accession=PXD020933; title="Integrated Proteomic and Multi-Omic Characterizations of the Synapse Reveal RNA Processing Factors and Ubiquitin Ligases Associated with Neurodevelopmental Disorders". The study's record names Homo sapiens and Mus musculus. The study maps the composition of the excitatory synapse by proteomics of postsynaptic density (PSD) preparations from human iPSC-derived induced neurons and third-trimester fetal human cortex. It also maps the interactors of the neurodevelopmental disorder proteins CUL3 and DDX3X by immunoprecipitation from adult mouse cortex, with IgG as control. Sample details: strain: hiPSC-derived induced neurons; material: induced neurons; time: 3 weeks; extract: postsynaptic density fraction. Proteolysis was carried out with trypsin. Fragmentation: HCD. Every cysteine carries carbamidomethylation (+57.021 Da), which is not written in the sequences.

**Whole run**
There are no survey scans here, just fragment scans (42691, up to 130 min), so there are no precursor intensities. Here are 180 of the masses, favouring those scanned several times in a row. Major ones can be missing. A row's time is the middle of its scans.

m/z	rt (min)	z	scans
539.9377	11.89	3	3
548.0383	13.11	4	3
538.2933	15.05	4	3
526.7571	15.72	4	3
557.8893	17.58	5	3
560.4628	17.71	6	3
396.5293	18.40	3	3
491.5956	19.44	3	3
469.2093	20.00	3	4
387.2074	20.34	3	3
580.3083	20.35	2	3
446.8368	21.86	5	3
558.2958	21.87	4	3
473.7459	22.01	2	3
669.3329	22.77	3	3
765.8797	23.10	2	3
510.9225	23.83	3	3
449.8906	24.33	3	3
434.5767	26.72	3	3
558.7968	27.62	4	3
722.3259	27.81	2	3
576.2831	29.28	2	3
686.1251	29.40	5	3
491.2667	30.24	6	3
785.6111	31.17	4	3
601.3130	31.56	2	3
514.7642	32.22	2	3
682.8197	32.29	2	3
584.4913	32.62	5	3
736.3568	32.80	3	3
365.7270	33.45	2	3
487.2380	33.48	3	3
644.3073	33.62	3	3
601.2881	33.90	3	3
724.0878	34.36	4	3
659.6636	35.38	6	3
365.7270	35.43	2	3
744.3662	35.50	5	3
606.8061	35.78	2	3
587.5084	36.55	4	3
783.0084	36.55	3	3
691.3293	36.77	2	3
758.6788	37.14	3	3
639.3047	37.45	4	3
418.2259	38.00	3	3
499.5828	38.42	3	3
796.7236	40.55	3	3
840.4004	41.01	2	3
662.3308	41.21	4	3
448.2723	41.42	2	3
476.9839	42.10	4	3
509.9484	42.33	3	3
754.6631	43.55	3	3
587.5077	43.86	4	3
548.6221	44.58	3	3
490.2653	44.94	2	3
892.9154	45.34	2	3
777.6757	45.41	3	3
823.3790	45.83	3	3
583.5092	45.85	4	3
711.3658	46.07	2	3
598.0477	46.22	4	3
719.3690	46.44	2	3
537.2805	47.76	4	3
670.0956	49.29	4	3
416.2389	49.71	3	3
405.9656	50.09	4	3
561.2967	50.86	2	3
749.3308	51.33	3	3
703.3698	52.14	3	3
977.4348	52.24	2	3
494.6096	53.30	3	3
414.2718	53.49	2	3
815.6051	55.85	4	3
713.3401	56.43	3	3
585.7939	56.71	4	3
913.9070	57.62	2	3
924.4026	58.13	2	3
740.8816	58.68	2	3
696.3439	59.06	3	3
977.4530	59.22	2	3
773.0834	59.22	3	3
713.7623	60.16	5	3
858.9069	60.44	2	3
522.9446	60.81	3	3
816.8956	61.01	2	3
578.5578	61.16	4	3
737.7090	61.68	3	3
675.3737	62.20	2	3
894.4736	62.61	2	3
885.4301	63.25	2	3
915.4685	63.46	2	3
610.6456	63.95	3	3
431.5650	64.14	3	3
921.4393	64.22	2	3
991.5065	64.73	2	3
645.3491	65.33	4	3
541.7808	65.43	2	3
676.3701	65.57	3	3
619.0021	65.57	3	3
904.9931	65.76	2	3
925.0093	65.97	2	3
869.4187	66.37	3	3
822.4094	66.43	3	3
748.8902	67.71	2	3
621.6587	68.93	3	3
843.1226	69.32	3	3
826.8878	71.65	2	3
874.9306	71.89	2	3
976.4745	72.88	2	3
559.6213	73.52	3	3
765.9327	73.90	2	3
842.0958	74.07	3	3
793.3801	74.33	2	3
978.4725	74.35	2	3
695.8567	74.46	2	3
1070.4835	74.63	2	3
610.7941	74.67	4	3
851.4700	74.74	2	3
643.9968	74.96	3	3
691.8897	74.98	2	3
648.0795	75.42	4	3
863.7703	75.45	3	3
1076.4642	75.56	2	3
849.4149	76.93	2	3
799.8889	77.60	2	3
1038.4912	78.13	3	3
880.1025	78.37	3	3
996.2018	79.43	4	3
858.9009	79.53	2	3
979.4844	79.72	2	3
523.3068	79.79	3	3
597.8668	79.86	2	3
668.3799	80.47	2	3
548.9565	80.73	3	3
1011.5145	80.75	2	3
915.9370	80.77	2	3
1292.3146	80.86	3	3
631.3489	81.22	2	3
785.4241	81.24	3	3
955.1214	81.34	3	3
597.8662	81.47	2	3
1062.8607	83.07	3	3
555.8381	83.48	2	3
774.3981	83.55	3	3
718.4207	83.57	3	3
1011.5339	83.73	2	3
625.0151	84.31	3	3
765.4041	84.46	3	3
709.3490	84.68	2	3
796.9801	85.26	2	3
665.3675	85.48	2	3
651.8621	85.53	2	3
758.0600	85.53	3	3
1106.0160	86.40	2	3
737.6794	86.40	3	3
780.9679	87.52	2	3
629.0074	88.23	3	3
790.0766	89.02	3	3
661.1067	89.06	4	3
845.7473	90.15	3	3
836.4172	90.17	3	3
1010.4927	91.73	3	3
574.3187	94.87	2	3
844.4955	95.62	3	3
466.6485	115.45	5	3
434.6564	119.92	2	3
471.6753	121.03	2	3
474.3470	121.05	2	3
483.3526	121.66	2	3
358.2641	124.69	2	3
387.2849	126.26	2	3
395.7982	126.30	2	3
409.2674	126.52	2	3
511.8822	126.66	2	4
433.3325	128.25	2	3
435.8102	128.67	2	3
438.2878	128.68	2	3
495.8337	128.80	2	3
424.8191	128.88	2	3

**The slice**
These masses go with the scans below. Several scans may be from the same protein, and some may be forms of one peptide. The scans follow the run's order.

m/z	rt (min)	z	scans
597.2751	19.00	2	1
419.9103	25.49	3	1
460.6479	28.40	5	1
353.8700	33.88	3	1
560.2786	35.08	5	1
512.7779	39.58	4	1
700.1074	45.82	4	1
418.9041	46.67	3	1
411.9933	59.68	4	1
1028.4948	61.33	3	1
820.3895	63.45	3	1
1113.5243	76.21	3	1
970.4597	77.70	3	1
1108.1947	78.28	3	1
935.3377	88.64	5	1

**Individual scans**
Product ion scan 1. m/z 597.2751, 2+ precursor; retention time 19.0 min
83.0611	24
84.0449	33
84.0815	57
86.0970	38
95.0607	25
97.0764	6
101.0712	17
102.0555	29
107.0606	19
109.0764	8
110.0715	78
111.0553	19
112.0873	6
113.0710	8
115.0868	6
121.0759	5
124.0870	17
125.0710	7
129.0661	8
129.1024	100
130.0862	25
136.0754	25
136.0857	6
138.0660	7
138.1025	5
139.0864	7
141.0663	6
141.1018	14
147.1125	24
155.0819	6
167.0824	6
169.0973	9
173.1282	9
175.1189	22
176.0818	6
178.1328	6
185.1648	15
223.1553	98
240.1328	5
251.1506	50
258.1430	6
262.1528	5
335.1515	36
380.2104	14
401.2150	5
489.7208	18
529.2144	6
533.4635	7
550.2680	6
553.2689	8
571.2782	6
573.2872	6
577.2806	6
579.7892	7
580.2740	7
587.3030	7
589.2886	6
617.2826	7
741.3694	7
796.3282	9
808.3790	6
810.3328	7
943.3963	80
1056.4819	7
Sequences that fit:
1. HIFTASSDCR - confident
Annotated peaks:
83.0611	24	unassigned
84.0449	33	unassigned
84.0815	57	unassigned
86.0970	38	immonium L/I
95.0607	25	unassigned
97.0764	6	unassigned
101.0712	17	unassigned
102.0555	29	unassigned
107.0606	19	unassigned
109.0764	8	unassigned
110.0715	78	immonium H
111.0553	19	unassigned
112.0873	6	immonium R-NH3
113.0710	8	unassigned
115.0868	6	unassigned
121.0759	5	unassigned
124.0870	17	unassigned
125.0710	7	unassigned
129.0661	8	unassigned
129.1024	100	unassigned
130.0862	25	unassigned
136.0754	25	unassigned
136.0857	6	unassigned
138.0660	7	unassigned
138.1025	5	unassigned
139.0864	7	unassigned
141.0663	6	unassigned
141.1018	14	unassigned
147.1125	24	unassigned
155.0819	6	unassigned
167.0824	6	unassigned
169.0973	9	unassigned
173.1282	9	unassigned
175.1189	22	y1+
176.0818	6	unassigned
178.1328	6	unassigned
185.1648	15	unassigned
223.1553	98	a2+
240.1328	5	unassigned
251.1506	50	b2+
258.1430	6	unassigned
262.1528	5	unassigned
335.1515	36	y2+
380.2104	14	b3-H2O+
401.2150	5	unassigned
489.7208	18	unassigned
529.2144	6	unassigned
533.4635	7	unassigned
550.2680	6	unassigned
553.2689	8	unassigned
571.2782	6	unassigned
573.2872	6	unassigned
577.2806	6	unassigned
579.7892	7	unassigned
580.2740	7	unassigned
587.3030	7	unassigned
589.2886	6	unassigned
617.2826	7	unassigned
741.3694	7	unassigned
796.3282	9	y7+
808.3790	6	unassigned
810.3328	7	unassigned
943.3963	80	y8+
1056.4819	7	y9+

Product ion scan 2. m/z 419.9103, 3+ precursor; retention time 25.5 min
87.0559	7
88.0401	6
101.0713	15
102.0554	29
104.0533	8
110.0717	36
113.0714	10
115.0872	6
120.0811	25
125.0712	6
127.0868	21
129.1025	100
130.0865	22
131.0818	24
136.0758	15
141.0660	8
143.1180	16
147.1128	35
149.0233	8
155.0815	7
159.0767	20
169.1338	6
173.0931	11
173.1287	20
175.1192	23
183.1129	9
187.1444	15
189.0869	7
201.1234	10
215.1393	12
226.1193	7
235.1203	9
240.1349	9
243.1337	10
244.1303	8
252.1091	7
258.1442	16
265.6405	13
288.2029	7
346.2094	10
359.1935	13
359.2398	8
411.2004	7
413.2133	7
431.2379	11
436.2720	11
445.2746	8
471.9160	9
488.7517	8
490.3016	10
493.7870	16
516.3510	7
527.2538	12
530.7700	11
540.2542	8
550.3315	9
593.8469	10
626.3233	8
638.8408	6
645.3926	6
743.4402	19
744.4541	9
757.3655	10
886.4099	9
Sequences that fit:
1. ASIDKGLQVAQK - confident
Annotated peaks:
87.0559	7	unassigned
88.0401	6	immonium D
101.0713	15	immonium Q
102.0554	29	unassigned
104.0533	8	unassigned
110.0717	36	unassigned
113.0714	10	unassigned
115.0872	6	unassigned
120.0811	25	unassigned
125.0712	6	unassigned
127.0868	21	unassigned
129.1025	100	y1-H2O+
130.0865	22	y1-NH3+
131.0818	24	a2+
136.0758	15	unassigned
141.0660	8	b2-H2O+
143.1180	16	unassigned
147.1128	35	y1+
149.0233	8	unassigned
155.0815	7	unassigned
159.0767	20	b2+
169.1338	6	unassigned
173.0931	11	unassigned
173.1287	20	unassigned
175.1192	23	unassigned
183.1129	9	unassigned
187.1444	15	unassigned
189.0869	7	unassigned
201.1234	10	unassigned
215.1393	12	unassigned
226.1193	7	unassigned
235.1203	9	unassigned
240.1349	9	unassigned
243.1337	10	unassigned
244.1303	8	unassigned
252.1091	7	unassigned
258.1442	16	b5++
265.6405	13	unassigned
288.2029	7	unassigned
346.2094	10	y3+
359.1935	13	unassigned
359.2398	8	unassigned
411.2004	7	unassigned
413.2133	7	unassigned
431.2379	11	unassigned
436.2720	11	y8++
445.2746	8	y4+
471.9160	9	unassigned
488.7517	8	unassigned
490.3016	10	unassigned
493.7870	16	y9++
516.3510	7	unassigned
527.2538	12	unassigned
530.7700	11	unassigned
540.2542	8	unassigned
550.3315	9	y10++
593.8469	10	y11++
626.3233	8	unassigned
638.8408	6	unassigned
645.3926	6	unassigned
743.4402	19	y7+
744.4541	9	unassigned
757.3655	10	unassigned
886.4099	9	unassigned

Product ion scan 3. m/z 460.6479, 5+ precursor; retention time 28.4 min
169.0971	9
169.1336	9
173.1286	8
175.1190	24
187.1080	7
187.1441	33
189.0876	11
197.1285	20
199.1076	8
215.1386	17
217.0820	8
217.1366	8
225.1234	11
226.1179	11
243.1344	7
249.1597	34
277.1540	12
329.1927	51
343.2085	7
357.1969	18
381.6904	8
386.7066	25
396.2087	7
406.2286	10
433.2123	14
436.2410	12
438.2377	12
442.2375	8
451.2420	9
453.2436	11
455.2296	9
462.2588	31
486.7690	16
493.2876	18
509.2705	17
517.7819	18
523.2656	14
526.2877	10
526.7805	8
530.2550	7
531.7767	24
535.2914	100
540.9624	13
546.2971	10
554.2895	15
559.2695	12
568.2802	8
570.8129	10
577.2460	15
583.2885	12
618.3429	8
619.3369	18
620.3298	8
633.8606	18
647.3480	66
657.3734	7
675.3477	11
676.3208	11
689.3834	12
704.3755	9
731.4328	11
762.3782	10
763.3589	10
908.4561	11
Sequences that fit:
1. KINHFLGDHPAPTVN(deam)GTRPAR - confident
Annotated peaks:
169.0971	9	unassigned
169.1336	9	unassigned
173.1286	8	unassigned
175.1190	24	y1+
187.1080	7	unassigned
187.1441	33	unassigned
189.0876	11	unassigned
197.1285	20	unassigned
199.1076	8	unassigned
215.1386	17	unassigned
217.0820	8	unassigned
217.1366	8	unassigned
225.1234	11	unassigned
226.1179	11	unassigned
243.1344	7	unassigned
249.1597	34	unassigned
277.1540	12	unassigned
329.1927	51	y6++
343.2085	7	y3+
357.1969	18	y10+++
381.6904	8	unassigned
386.7066	25	y7++
396.2087	7	unassigned
406.2286	10	unassigned
433.2123	14	unassigned
436.2410	12	y8++
438.2377	12	unassigned
442.2375	8	unassigned
451.2420	9	unassigned
453.2436	11	unassigned
455.2296	9	unassigned
462.2588	31	unassigned
486.7690	16	y9++
493.2876	18	b4+
509.2705	17	unassigned
517.7819	18	unassigned
523.2656	14	b9-NH3++
526.2877	10	y10-H2O++
526.7805	8	y10-NH3++
530.2550	7	unassigned
531.7767	24	b9++
535.2914	100	y10++
540.9624	13	unassigned
546.2971	10	unassigned
554.2895	15	unassigned
559.2695	12	unassigned
568.2802	8	unassigned
570.8129	10	y11++
577.2460	15	unassigned
583.2885	12	unassigned
618.3429	8	unassigned
619.3369	18	y12++
620.3298	8	unassigned
633.8606	18	unassigned
647.3480	66	unassigned
657.3734	7	y6+
675.3477	11	unassigned
676.3208	11	unassigned
689.3834	12	unassigned
704.3755	9	unassigned
731.4328	11	unassigned
762.3782	10	unassigned
763.3589	10	unassigned
908.4561	11	b8-NH3+

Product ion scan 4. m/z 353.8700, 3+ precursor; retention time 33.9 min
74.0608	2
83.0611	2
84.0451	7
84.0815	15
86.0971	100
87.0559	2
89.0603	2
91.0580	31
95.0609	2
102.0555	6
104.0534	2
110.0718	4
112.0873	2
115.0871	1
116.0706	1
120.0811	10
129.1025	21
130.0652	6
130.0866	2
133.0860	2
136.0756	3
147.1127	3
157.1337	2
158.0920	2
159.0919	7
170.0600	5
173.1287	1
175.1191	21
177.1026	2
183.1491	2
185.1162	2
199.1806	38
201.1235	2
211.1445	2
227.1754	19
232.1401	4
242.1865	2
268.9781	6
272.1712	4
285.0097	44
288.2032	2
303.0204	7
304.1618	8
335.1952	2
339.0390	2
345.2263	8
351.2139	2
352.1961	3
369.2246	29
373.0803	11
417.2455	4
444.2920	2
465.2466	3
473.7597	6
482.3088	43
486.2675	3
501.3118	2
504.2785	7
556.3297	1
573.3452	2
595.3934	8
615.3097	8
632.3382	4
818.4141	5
Sequences that fit:
1. LKWQSLER - confident
Annotated peaks:
74.0608	2	unassigned
83.0611	2	unassigned
84.0451	7	immonium E-H2O
84.0815	15	immonium K-NH3
86.0971	100	immonium L/I
87.0559	2	unassigned
89.0603	2	unassigned
91.0580	31	unassigned
95.0609	2	unassigned
102.0555	6	immonium E
104.0534	2	unassigned
110.0718	4	unassigned
112.0873	2	immonium R-NH3
115.0871	1	unassigned
116.0706	1	unassigned
120.0811	10	unassigned
129.1025	21	unassigned
130.0652	6	unassigned
130.0866	2	unassigned
133.0860	2	unassigned
136.0756	3	unassigned
147.1127	3	unassigned
157.1337	2	unassigned
158.0920	2	y1-NH3+
159.0919	7	immonium W
170.0600	5	unassigned
173.1287	1	unassigned
175.1191	21	y1+
177.1026	2	unassigned
183.1491	2	unassigned
185.1162	2	unassigned
199.1806	38	unassigned
201.1235	2	unassigned
211.1445	2	unassigned
227.1754	19	unassigned
232.1401	4	unassigned
242.1865	2	b2+
268.9781	6	unassigned
272.1712	4	unassigned
285.0097	44	unassigned
288.2032	2	unassigned
303.0204	7	unassigned
304.1618	8	y2+
335.1952	2	unassigned
339.0390	2	unassigned
345.2263	8	unassigned
351.2139	2	unassigned
352.1961	3	unassigned
369.2246	29	unassigned
373.0803	11	unassigned
417.2455	4	y3+
444.2920	2	unassigned
465.2466	3	y7-NH3++
473.7597	6	y7++
482.3088	43	unassigned
486.2675	3	y4-H2O+
501.3118	2	unassigned
504.2785	7	y4+
556.3297	1	b4+
573.3452	2	unassigned
595.3934	8	unassigned
615.3097	8	y5-NH3+
632.3382	4	y5+
818.4141	5	y6+

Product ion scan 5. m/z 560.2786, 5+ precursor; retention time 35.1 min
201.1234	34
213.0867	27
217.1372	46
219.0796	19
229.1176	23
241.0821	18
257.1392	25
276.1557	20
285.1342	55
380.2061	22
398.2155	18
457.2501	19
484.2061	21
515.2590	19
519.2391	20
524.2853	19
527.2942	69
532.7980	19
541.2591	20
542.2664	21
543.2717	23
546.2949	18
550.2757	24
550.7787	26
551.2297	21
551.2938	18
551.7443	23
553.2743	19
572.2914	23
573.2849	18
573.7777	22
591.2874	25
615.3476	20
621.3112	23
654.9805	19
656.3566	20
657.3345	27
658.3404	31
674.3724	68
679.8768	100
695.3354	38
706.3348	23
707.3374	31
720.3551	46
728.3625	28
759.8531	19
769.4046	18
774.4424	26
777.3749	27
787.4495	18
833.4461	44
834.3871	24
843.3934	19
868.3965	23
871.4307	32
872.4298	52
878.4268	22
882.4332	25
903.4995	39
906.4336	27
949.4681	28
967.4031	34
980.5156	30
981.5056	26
Sequences that fit:
1. M(ox)ETKTESSGIETEPTVHHLPLSTEK - tentative
Annotated peaks:
201.1234	34	unassigned
213.0867	27	b2-CH4SO+
217.1372	46	unassigned
219.0796	19	unassigned
229.1176	23	unassigned
241.0821	18	unassigned
257.1392	25	unassigned
276.1557	20	y2+
285.1342	55	unassigned
380.2061	22	unassigned
398.2155	18	unassigned
457.2501	19	unassigned
484.2061	21	b9++
515.2590	19	unassigned
519.2391	20	unassigned
524.2853	19	unassigned
527.2942	69	unassigned
532.7980	19	unassigned
541.2591	20	unassigned
542.2664	21	unassigned
543.2717	23	unassigned
546.2949	18	unassigned
550.2757	24	unassigned
550.7787	26	unassigned
551.2297	21	unassigned
551.2938	18	unassigned
551.7443	23	unassigned
553.2743	19	unassigned
572.2914	23	unassigned
573.2849	18	unassigned
573.7777	22	unassigned
591.2874	25	unassigned
615.3476	20	unassigned
621.3112	23	unassigned
654.9805	19	unassigned
656.3566	20	y6-H2O+
657.3345	27	unassigned
658.3404	31	unassigned
674.3724	68	y6+
679.8768	100	y12++
695.3354	38	unassigned
706.3348	23	unassigned
707.3374	31	unassigned
720.3551	46	unassigned
728.3625	28	unassigned
759.8531	19	unassigned
769.4046	18	unassigned
774.4424	26	unassigned
777.3749	27	unassigned
787.4495	18	y7+
833.4461	44	unassigned
834.3871	24	unassigned
843.3934	19	unassigned
868.3965	23	unassigned
871.4307	32	unassigned
872.4298	52	unassigned
878.4268	22	unassigned
882.4332	25	unassigned
903.4995	39	unassigned
906.4336	27	unassigned
949.4681	28	unassigned
967.4031	34	b9+
980.5156	30	unassigned
981.5056	26	unassigned

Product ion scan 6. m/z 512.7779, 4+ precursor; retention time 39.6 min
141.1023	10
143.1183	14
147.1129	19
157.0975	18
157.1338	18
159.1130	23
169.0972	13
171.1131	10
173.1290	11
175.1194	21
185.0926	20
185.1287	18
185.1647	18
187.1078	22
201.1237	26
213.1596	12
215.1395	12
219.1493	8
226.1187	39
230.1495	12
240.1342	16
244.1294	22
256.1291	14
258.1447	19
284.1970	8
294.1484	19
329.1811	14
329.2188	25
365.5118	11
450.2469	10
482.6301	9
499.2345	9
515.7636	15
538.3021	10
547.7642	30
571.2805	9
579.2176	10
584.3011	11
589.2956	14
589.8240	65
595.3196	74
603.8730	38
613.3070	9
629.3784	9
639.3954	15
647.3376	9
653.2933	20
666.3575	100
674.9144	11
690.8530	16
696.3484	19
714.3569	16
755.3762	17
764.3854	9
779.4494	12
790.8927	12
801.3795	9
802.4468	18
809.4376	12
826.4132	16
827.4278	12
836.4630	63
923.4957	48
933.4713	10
Sequences that fit:
1. VLALAAESDPNVRTEGHLR - confident
Annotated peaks:
141.1023	10	unassigned
143.1183	14	unassigned
147.1129	19	unassigned
157.0975	18	unassigned
157.1338	18	unassigned
159.1130	23	unassigned
169.0972	13	unassigned
171.1131	10	unassigned
173.1290	11	unassigned
175.1194	21	y1+
185.0926	20	unassigned
185.1287	18	unassigned
185.1647	18	a2+
187.1078	22	unassigned
201.1237	26	unassigned
213.1596	12	b2+
215.1395	12	unassigned
219.1493	8	unassigned
226.1187	39	unassigned
230.1495	12	unassigned
240.1342	16	unassigned
244.1294	22	unassigned
256.1291	14	unassigned
258.1447	19	unassigned
284.1970	8	b3+
294.1484	19	unassigned
329.1811	14	unassigned
329.2188	25	unassigned
365.5118	11	unassigned
450.2469	10	unassigned
482.6301	9	unassigned
499.2345	9	unassigned
515.7636	15	unassigned
538.3021	10	unassigned
547.7642	30	unassigned
571.2805	9	unassigned
579.2176	10	unassigned
584.3011	11	unassigned
589.2956	14	unassigned
589.8240	65	y10++
595.3196	74	unassigned
603.8730	38	unassigned
613.3070	9	unassigned
629.3784	9	unassigned
639.3954	15	unassigned
647.3376	9	y11++
653.2933	20	unassigned
666.3575	100	unassigned
674.9144	11	unassigned
690.8530	16	y12++
696.3484	19	unassigned
714.3569	16	unassigned
755.3762	17	y13++
764.3854	9	unassigned
779.4494	12	unassigned
790.8927	12	y14++
801.3795	9	unassigned
802.4468	18	unassigned
809.4376	12	unassigned
826.4132	16	y15++
827.4278	12	unassigned
836.4630	63	unassigned
923.4957	48	unassigned
933.4713	10	unassigned

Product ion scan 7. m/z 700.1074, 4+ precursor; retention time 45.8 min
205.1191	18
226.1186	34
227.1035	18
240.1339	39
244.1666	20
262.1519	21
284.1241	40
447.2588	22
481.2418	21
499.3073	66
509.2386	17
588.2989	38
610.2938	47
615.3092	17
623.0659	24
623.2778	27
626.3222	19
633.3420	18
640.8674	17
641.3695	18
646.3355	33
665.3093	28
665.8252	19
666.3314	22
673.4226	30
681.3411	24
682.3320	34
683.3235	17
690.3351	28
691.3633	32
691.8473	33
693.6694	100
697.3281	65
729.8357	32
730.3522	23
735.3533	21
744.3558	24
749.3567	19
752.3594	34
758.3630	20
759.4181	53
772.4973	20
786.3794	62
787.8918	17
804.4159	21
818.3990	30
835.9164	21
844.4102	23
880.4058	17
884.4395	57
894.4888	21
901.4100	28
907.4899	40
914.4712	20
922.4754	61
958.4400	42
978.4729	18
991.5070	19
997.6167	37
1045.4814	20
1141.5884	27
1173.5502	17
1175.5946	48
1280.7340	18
Sequences that fit:
1. EKIEGCHICTSVTPGEPQVLLGKDK isolated at M+2 - tentative
Annotated peaks:
205.1191	18	unassigned
226.1186	34	unassigned
227.1035	18	unassigned
240.1339	39	b2-H2O+
244.1666	20	unassigned
262.1519	21	unassigned
284.1241	40	unassigned
447.2588	22	y4+
481.2418	21	unassigned
499.3073	66	y9++
509.2386	17	unassigned
588.2989	38	unassigned
610.2938	47	unassigned
615.3092	17	unassigned
623.0659	24	unassigned
623.2778	27	unassigned
626.3222	19	unassigned
633.3420	18	unassigned
640.8674	17	y12++
641.3695	18	y12++ M+1
646.3355	33	unassigned
665.3093	28	unassigned
665.8252	19	unassigned
666.3314	22	unassigned
673.4226	30	y6+
681.3411	24	unassigned
682.3320	34	unassigned
683.3235	17	unassigned
690.3351	28	unassigned
691.3633	32	unassigned
691.8473	33	unassigned
693.6694	100	unassigned
697.3281	65	unassigned
729.8357	32	unassigned
730.3522	23	unassigned
735.3533	21	unassigned
744.3558	24	unassigned
749.3567	19	b13-H2O++
752.3594	34	unassigned
758.3630	20	b13++
759.4181	53	unassigned
772.4973	20	y7+
786.3794	62	unassigned
787.8918	17	unassigned
804.4159	21	unassigned
818.3990	30	unassigned
835.9164	21	unassigned
844.4102	23	unassigned
880.4058	17	unassigned
884.4395	57	unassigned
894.4888	21	unassigned
901.4100	28	unassigned
907.4899	40	unassigned
914.4712	20	unassigned
922.4754	61	unassigned
958.4400	42	unassigned
978.4729	18	unassigned
991.5070	19	unassigned
997.6167	37	y9+
1045.4814	20	unassigned
1141.5884	27	unassigned
1173.5502	17	unassigned
1175.5946	48	unassigned
1280.7340	18	y12+

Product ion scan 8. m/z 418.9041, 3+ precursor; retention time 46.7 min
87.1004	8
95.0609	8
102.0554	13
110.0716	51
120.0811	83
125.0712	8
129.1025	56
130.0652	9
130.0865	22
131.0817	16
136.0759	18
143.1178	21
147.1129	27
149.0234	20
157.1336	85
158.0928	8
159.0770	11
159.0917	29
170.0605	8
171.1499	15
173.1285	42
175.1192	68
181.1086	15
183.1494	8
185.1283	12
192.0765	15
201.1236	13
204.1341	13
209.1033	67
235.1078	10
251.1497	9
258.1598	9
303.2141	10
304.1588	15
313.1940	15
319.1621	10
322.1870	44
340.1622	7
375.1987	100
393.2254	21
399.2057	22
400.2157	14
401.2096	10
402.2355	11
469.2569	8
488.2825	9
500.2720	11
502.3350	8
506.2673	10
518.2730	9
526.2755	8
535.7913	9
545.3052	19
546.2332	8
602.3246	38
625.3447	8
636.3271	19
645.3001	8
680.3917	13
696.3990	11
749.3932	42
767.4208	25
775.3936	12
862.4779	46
Sequences that fit:
1. AIAHLFGGIAER - confident
Annotated peaks:
87.1004	8	unassigned
95.0609	8	unassigned
102.0554	13	immonium E
110.0716	51	immonium H
120.0811	83	immonium F
125.0712	8	unassigned
129.1025	56	unassigned
130.0652	9	unassigned
130.0865	22	unassigned
131.0817	16	unassigned
136.0759	18	unassigned
143.1178	21	unassigned
147.1129	27	unassigned
149.0234	20	unassigned
157.1336	85	a2+
158.0928	8	y1-NH3+
159.0770	11	unassigned
159.0917	29	unassigned
170.0605	8	unassigned
171.1499	15	unassigned
173.1285	42	unassigned
175.1192	68	y1+
181.1086	15	int AH-CO
183.1494	8	unassigned
185.1283	12	b2+
192.0765	15	unassigned
201.1236	13	unassigned
204.1341	13	unassigned
209.1033	67	int AH
235.1078	10	unassigned
251.1497	9	int HL
258.1598	9	unassigned
303.2141	10	unassigned
304.1588	15	y2+
313.1940	15	unassigned
319.1621	10	unassigned
322.1870	44	int IAH
340.1622	7	unassigned
375.1987	100	y3+
393.2254	21	b4+
399.2057	22	unassigned
400.2157	14	unassigned
401.2096	10	unassigned
402.2355	11	unassigned
469.2569	8	int AHLF
488.2825	9	y4+
500.2720	11	y9++
502.3350	8	unassigned
506.2673	10	unassigned
518.2730	9	unassigned
526.2755	8	unassigned
535.7913	9	y10++
545.3052	19	y5+
546.2332	8	unassigned
602.3246	38	y6+
625.3447	8	unassigned
636.3271	19	unassigned
645.3001	8	unassigned
680.3917	13	unassigned
696.3990	11	unassigned
749.3932	42	y7+
767.4208	25	b8+
775.3936	12	unassigned
862.4779	46	y8+

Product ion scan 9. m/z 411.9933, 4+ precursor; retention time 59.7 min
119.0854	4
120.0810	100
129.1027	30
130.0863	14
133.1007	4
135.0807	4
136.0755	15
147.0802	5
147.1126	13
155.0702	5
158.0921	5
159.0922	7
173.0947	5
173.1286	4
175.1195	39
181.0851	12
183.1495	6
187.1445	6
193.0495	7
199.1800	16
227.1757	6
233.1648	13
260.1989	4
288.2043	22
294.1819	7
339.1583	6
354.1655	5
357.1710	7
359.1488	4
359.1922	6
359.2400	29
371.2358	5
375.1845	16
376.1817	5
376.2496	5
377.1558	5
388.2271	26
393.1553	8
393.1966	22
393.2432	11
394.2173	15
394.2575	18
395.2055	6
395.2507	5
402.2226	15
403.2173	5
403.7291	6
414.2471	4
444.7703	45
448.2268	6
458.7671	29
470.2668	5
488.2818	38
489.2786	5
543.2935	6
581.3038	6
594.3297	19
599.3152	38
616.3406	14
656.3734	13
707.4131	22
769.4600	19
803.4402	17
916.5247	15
Sequences that fit:
1. KREELFLLQEALR - confident
Annotated peaks:
119.0854	4	unassigned
120.0810	100	immonium F
129.1027	30	unassigned
130.0863	14	unassigned
133.1007	4	unassigned
135.0807	4	unassigned
136.0755	15	unassigned
147.0802	5	unassigned
147.1126	13	unassigned
155.0702	5	unassigned
158.0921	5	y1-NH3+
159.0922	7	unassigned
173.0947	5	unassigned
173.1286	4	unassigned
175.1195	39	y1+
181.0851	12	unassigned
183.1495	6	unassigned
187.1445	6	unassigned
193.0495	7	unassigned
199.1800	16	int LL-CO
227.1757	6	int LL
233.1648	13	unassigned
260.1989	4	unassigned
288.2043	22	y2+
294.1819	7	unassigned
339.1583	6	unassigned
354.1655	5	unassigned
357.1710	7	unassigned
359.1488	4	unassigned
359.1922	6	unassigned
359.2400	29	y3+
371.2358	5	unassigned
375.1845	16	unassigned
376.1817	5	unassigned
376.2496	5	unassigned
377.1558	5	unassigned
388.2271	26	unassigned
393.1553	8	unassigned
393.1966	22	unassigned
393.2432	11	unassigned
394.2173	15	unassigned
394.2575	18	unassigned
395.2055	6	unassigned
395.2507	5	unassigned
402.2226	15	b6++
403.2173	5	unassigned
403.7291	6	unassigned
414.2471	4	b3+
444.7703	45	unassigned
448.2268	6	unassigned
458.7671	29	b7++
470.2668	5	y4-H2O+
488.2818	38	y4+
489.2786	5	unassigned
543.2935	6	b4+
581.3038	6	unassigned
594.3297	19	unassigned
599.3152	38	y5-NH3+
616.3406	14	y5+
656.3734	13	b5+
707.4131	22	unassigned
769.4600	19	unassigned
803.4402	17	b6+
916.5247	15	b7+

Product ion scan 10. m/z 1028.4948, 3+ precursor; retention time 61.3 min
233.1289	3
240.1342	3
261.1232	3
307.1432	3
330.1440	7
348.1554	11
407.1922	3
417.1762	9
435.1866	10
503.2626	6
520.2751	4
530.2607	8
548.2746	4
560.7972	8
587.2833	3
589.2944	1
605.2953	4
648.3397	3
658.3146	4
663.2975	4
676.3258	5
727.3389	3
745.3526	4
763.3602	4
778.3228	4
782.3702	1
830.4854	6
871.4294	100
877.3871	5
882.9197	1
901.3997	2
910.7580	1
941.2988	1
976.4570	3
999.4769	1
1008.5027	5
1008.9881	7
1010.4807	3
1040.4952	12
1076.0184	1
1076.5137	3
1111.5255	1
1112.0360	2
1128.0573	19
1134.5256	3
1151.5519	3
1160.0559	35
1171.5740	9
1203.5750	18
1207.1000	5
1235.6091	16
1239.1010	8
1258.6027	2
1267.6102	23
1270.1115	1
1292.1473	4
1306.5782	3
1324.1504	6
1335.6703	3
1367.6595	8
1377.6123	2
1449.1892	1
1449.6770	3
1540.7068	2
Sequences that fit:
1. SPYSLGASPAAPAFGGSPASSM(ox)EDASEVIRR isolated at M+2 - fairly confident
Annotated peaks:
233.1289	3	int PY-CO
240.1342	3	int PAA
261.1232	3	int PY
307.1432	3	unassigned
330.1440	7	b3-H2O+
348.1554	11	b3+
407.1922	3	a4+
417.1762	9	b4-H2O+
435.1866	10	b4+
503.2626	6	unassigned
520.2751	4	a5+
530.2607	8	b5-H2O+
548.2746	4	b5+
560.7972	8	unassigned
587.2833	3	b6-H2O+
589.2944	1	int PYSLGA
605.2953	4	b6+
648.3397	3	a7+
658.3146	4	b7-H2O+
663.2975	4	unassigned
676.3258	5	b7+
727.3389	3	unassigned
745.3526	4	b8-H2O+
763.3602	4	b8+
778.3228	4	unassigned
782.3702	1	y14++
830.4854	6	y7+
871.4294	100	unassigned
877.3871	5	unassigned
882.9197	1	y17++
901.3997	2	unassigned
910.7580	1	unassigned
941.2988	1	unassigned
976.4570	3	unassigned
999.4769	1	unassigned
1008.5027	5	unassigned
1008.9881	7	unassigned
1010.4807	3	unassigned
1040.4952	12	y20++
1076.0184	1	y21++
1076.5137	3	y21++ M+1
1111.5255	1	y22++
1112.0360	2	y22++ M+1
1128.0573	19	y23-CH4SO++
1134.5256	3	unassigned
1151.5519	3	y23-NH3++
1160.0559	35	y23++
1171.5740	9	y24-CH4SO++
1203.5750	18	y24++
1207.1000	5	y25-CH4SO++
1235.6091	16	y26-CH4SO++
1239.1010	8	y25++
1258.6027	2	y26-H2O++
1267.6102	23	y26++
1270.1115	1	unassigned
1292.1473	4	y27-CH4SO++
1306.5782	3	unassigned
1324.1504	6	y27++
1335.6703	3	y28-CH4SO++
1367.6595	8	y28++
1377.6123	2	unassigned
1449.1892	1	y29++
1449.6770	3	y13-NH3+
1540.7068	2	unassigned

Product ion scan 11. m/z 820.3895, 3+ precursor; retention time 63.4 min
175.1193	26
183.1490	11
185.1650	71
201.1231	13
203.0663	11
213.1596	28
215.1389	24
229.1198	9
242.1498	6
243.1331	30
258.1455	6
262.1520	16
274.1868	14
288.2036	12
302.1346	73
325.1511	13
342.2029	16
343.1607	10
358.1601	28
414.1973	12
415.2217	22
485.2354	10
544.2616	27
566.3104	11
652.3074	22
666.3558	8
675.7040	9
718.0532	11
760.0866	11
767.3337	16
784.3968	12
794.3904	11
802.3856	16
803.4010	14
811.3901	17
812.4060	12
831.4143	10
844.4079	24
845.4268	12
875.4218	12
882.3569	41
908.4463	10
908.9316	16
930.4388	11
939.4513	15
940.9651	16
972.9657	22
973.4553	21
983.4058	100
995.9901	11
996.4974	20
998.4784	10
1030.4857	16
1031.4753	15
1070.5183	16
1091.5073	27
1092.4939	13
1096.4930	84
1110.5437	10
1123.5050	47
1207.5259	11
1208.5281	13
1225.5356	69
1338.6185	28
Sequences that fit:
1. VIGEDGAEGYSDLFRENAM(ox)LQK isolated at M+1 - fairly confident
Annotated peaks:
175.1193	26	unassigned
183.1490	11	unassigned
185.1650	71	a2+
201.1231	13	unassigned
203.0663	11	unassigned
213.1596	28	b2+
215.1389	24	unassigned
229.1198	9	unassigned
242.1498	6	unassigned
243.1331	30	unassigned
258.1455	6	y2-NH3+
262.1520	16	unassigned
274.1868	14	unassigned
288.2036	12	unassigned
302.1346	73	unassigned
325.1511	13	unassigned
342.2029	16	unassigned
343.1607	10	unassigned
358.1601	28	unassigned
414.1973	12	unassigned
415.2217	22	unassigned
485.2354	10	unassigned
544.2616	27	unassigned
566.3104	11	unassigned
652.3074	22	unassigned
666.3558	8	unassigned
675.7040	9	unassigned
718.0532	11	unassigned
760.0866	11	unassigned
767.3337	16	unassigned
784.3968	12	unassigned
794.3904	11	unassigned
802.3856	16	unassigned
803.4010	14	unassigned
811.3901	17	unassigned
812.4060	12	y14-CH4SO++
831.4143	10	unassigned
844.4079	24	y14++
845.4268	12	unassigned
875.4218	12	unassigned
882.3569	41	unassigned
908.4463	10	unassigned
908.9316	16	y15++
930.4388	11	unassigned
939.4513	15	unassigned
940.9651	16	y17-CH4SO++
972.9657	22	y17++
973.4553	21	unassigned
983.4058	100	unassigned
995.9901	11	unassigned
996.4974	20	unassigned
998.4784	10	unassigned
1030.4857	16	unassigned
1031.4753	15	unassigned
1070.5183	16	unassigned
1091.5073	27	y20-CH4SO++
1092.4939	13	b20++
1096.4930	84	unassigned
1110.5437	10	unassigned
1123.5050	47	y20++
1207.5259	11	unassigned
1208.5281	13	unassigned
1225.5356	69	unassigned
1338.6185	28	unassigned

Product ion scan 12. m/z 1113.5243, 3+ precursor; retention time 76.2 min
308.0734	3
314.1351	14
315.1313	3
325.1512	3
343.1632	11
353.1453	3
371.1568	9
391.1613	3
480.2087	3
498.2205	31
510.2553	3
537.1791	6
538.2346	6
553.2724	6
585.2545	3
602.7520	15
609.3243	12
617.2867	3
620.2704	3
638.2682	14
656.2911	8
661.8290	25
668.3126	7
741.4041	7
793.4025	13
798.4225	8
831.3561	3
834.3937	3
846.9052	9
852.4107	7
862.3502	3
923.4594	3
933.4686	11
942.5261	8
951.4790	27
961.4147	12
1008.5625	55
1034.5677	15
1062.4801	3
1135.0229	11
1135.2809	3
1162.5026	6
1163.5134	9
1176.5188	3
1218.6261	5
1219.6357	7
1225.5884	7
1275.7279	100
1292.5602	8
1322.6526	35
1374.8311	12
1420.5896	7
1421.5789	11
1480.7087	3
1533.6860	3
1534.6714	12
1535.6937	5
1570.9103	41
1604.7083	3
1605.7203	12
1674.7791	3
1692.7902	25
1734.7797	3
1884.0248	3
Sequences that fit:
1. M(ox)CTQPDLVNEAVTGLPDGTPPSSEYETLTAK isolated at M+1 - fairly confident
Annotated peaks:
308.0734	3	b2+
314.1351	14	unassigned
315.1313	3	unassigned
325.1512	3	unassigned
343.1632	11	unassigned
353.1453	3	unassigned
371.1568	9	unassigned
391.1613	3	unassigned
480.2087	3	unassigned
498.2205	31	unassigned
510.2553	3	unassigned
537.1791	6	b4+
538.2346	6	unassigned
553.2724	6	unassigned
585.2545	3	unassigned
602.7520	15	unassigned
609.3243	12	unassigned
617.2867	3	unassigned
620.2704	3	unassigned
638.2682	14	unassigned
656.2911	8	unassigned
661.8290	25	y12++
668.3126	7	unassigned
741.4041	7	unassigned
793.4025	13	unassigned
798.4225	8	unassigned
831.3561	3	unassigned
834.3937	3	unassigned
846.9052	9	y16++
852.4107	7	unassigned
862.3502	3	b7+
923.4594	3	unassigned
933.4686	11	unassigned
942.5261	8	unassigned
951.4790	27	unassigned
961.4147	12	b8+
1008.5625	55	unassigned
1034.5677	15	unassigned
1062.4801	3	unassigned
1135.0229	11	unassigned
1135.2809	3	unassigned
1162.5026	6	unassigned
1163.5134	9	unassigned
1176.5188	3	unassigned
1218.6261	5	unassigned
1219.6357	7	unassigned
1225.5884	7	y11+
1275.7279	100	unassigned
1292.5602	8	unassigned
1322.6526	35	y12+
1374.8311	12	unassigned
1420.5896	7	unassigned
1421.5789	11	unassigned
1480.7087	3	y14+
1533.6860	3	unassigned
1534.6714	12	unassigned
1535.6937	5	unassigned
1570.9103	41	unassigned
1604.7083	3	unassigned
1605.7203	12	unassigned
1674.7791	3	y16-H2O+
1692.7902	25	y16+
1734.7797	3	unassigned
1884.0248	3	unassigned

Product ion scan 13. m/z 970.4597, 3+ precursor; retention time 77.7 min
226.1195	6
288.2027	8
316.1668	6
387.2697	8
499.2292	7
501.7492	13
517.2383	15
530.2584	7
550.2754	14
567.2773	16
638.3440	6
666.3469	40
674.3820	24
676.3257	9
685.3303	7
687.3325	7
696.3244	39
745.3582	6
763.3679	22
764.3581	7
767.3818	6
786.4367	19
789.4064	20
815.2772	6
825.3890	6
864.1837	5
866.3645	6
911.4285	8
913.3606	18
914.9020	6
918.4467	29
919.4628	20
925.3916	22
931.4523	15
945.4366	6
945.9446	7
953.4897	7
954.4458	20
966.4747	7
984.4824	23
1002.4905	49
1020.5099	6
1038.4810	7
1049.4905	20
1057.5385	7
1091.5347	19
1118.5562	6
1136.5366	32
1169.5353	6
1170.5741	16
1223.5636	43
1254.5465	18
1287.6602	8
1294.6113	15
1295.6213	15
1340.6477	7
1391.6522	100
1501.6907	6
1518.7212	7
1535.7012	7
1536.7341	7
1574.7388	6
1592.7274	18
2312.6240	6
Sequences that fit:
1. SPYSLGASPAAPAFGGSPASSMEDASEVIR - confident
Annotated peaks:
226.1195	6	unassigned
288.2027	8	y2+
316.1668	6	int PAF
387.2697	8	y3+
499.2292	7	unassigned
501.7492	13	unassigned
517.2383	15	int PAFGGS
530.2584	7	b5-H2O+
550.2754	14	unassigned
567.2773	16	unassigned
638.3440	6	unassigned
666.3469	40	unassigned
674.3820	24	y6+
676.3257	9	b7+
685.3303	7	unassigned
687.3325	7	y13-H2O++
696.3244	39	y13++
745.3582	6	b8-H2O+
763.3679	22	b8+
764.3581	7	unassigned
767.3818	6	unassigned
786.4367	19	unassigned
789.4064	20	y7+
815.2772	6	unassigned
825.3890	6	unassigned
864.1837	5	unassigned
866.3645	6	unassigned
911.4285	8	unassigned
913.3606	18	unassigned
914.9020	6	unassigned
918.4467	29	y8+
919.4628	20	unassigned
925.3916	22	unassigned
931.4523	15	b10+
945.4366	6	y19-H2O++
945.9446	7	y19-NH3++
953.4897	7	unassigned
954.4458	20	y19++
966.4747	7	unassigned
984.4824	23	b11-H2O+
1002.4905	49	b11+
1020.5099	6	unassigned
1038.4810	7	unassigned
1049.4905	20	y9+
1057.5385	7	unassigned
1091.5347	19	unassigned
1118.5562	6	unassigned
1136.5366	32	y10+
1169.5353	6	unassigned
1170.5741	16	b13+
1223.5636	43	y11+
1254.5465	18	unassigned
1287.6602	8	unassigned
1294.6113	15	y12+
1295.6213	15	y12+ M+1
1340.6477	7	unassigned
1391.6522	100	y13+
1501.6907	6	unassigned
1518.7212	7	b17+
1535.7012	7	y15+
1536.7341	7	unassigned
1574.7388	6	y16-H2O+
1592.7274	18	y16+
2312.6240	6	unassigned

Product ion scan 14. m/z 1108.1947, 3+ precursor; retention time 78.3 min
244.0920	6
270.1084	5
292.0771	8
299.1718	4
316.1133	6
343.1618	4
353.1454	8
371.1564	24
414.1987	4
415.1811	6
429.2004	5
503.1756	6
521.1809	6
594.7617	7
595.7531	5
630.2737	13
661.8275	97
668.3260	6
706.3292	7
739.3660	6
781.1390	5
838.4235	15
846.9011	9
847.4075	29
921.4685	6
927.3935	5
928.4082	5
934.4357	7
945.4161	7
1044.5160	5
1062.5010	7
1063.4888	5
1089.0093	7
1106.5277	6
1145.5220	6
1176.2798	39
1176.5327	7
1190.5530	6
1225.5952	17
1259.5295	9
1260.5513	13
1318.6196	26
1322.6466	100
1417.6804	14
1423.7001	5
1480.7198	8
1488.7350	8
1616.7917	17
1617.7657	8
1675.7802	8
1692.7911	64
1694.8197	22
Sequences that fit:
1. MCTQPDLVNEAVTGLPDGTPPSSEYETLTAK isolated at M+1 - fairly confident
Annotated peaks:
244.0920	6	int NE
270.1084	5	int PDG
292.0771	8	b2+
299.1718	4	unassigned
316.1133	6	unassigned
343.1618	4	int VNE
353.1454	8	unassigned
371.1564	24	int PDGT
414.1987	4	int VNEA
415.1811	6	unassigned
429.2004	5	unassigned
503.1756	6	b4-H2O+
521.1809	6	b4+
594.7617	7	unassigned
595.7531	5	unassigned
630.2737	13	unassigned
661.8275	97	y12++
668.3260	6	int PDLVNE
706.3292	7	unassigned
739.3660	6	unassigned
781.1390	5	unassigned
838.4235	15	unassigned
846.9011	9	y16++
847.4075	29	y16++ M+1
921.4685	6	unassigned
927.3935	5	b8-H2O+
928.4082	5	unassigned
934.4357	7	unassigned
945.4161	7	b8+
1044.5160	5	unassigned
1062.5010	7	unassigned
1063.4888	5	unassigned
1089.0093	7	unassigned
1106.5277	6	unassigned
1145.5220	6	unassigned
1176.2798	39	unassigned
1176.5327	7	unassigned
1190.5530	6	unassigned
1225.5952	17	y11+
1259.5295	9	b11+
1260.5513	13	unassigned
1318.6196	26	unassigned
1322.6466	100	y12+
1417.6804	14	unassigned
1423.7001	5	y13+
1480.7198	8	y14+
1488.7350	8	unassigned
1616.7917	17	unassigned
1617.7657	8	unassigned
1675.7802	8	y16-NH3+
1692.7911	64	y16+
1694.8197	22	unassigned

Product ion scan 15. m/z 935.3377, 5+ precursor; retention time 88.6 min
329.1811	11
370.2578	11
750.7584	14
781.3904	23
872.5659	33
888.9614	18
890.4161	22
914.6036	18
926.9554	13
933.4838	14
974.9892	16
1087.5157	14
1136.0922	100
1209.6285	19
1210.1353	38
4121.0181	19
Sequences that fit: unassigned

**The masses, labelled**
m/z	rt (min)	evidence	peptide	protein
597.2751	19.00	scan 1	HIFTASSDCR	KIF21B
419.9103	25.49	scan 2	ASIDKGLQVAQK	KIF21B
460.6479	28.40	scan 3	KINHFLGDHPAPTVN(deam)GTRPAR	KIF21B
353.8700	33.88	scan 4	LKWQSLER	KIF21B
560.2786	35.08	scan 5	M(ox)ETKTESSGIETEPTVHHLPLSTEK (uncertain)	EPB41L3, if the peptide is right
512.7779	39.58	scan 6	VLALAAESDPNVRTEGHLR	NRXN2
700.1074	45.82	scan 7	EKIEGCHICTSVTPGEPQVLLGKDK isolated at M+2 (uncertain)	KIF21B, if the peptide is right
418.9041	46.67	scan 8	AIAHLFGGIAER	KIF21B
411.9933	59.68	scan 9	KREELFLLQEALR	KIF21B
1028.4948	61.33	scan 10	SPYSLGASPAAPAFGGSPASSM(ox)EDASEVIRR isolated at M+2	KIF21B
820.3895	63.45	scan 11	VIGEDGAEGYSDLFRENAM(ox)LQK isolated at M+1	KIF21B
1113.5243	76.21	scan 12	M(ox)CTQPDLVNEAVTGLPDGTPPSSEYETLTAK isolated at M+1	KIF21B
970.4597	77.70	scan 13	SPYSLGASPAAPAFGGSPASSMEDASEVIR	KIF21B
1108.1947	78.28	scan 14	MCTQPDLVNEAVTGLPDGTPPSSEYETLTAK isolated at M+1	KIF21B
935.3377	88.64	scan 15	unassigned	-

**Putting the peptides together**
- Scans 1, 2, 3, 4, 8, 9, 10, 11, 12, 13 and 14: 10 peptides of Kinesin-like protein KIF21B (KIF21B, O75037). These scans cover residues 116-127, 238-268, 408-429, 513-543, 876-896, 914-921, 946-958, 1040-1051 and 1599-1608 of its 1637 residues. Scan 7 may belong here too.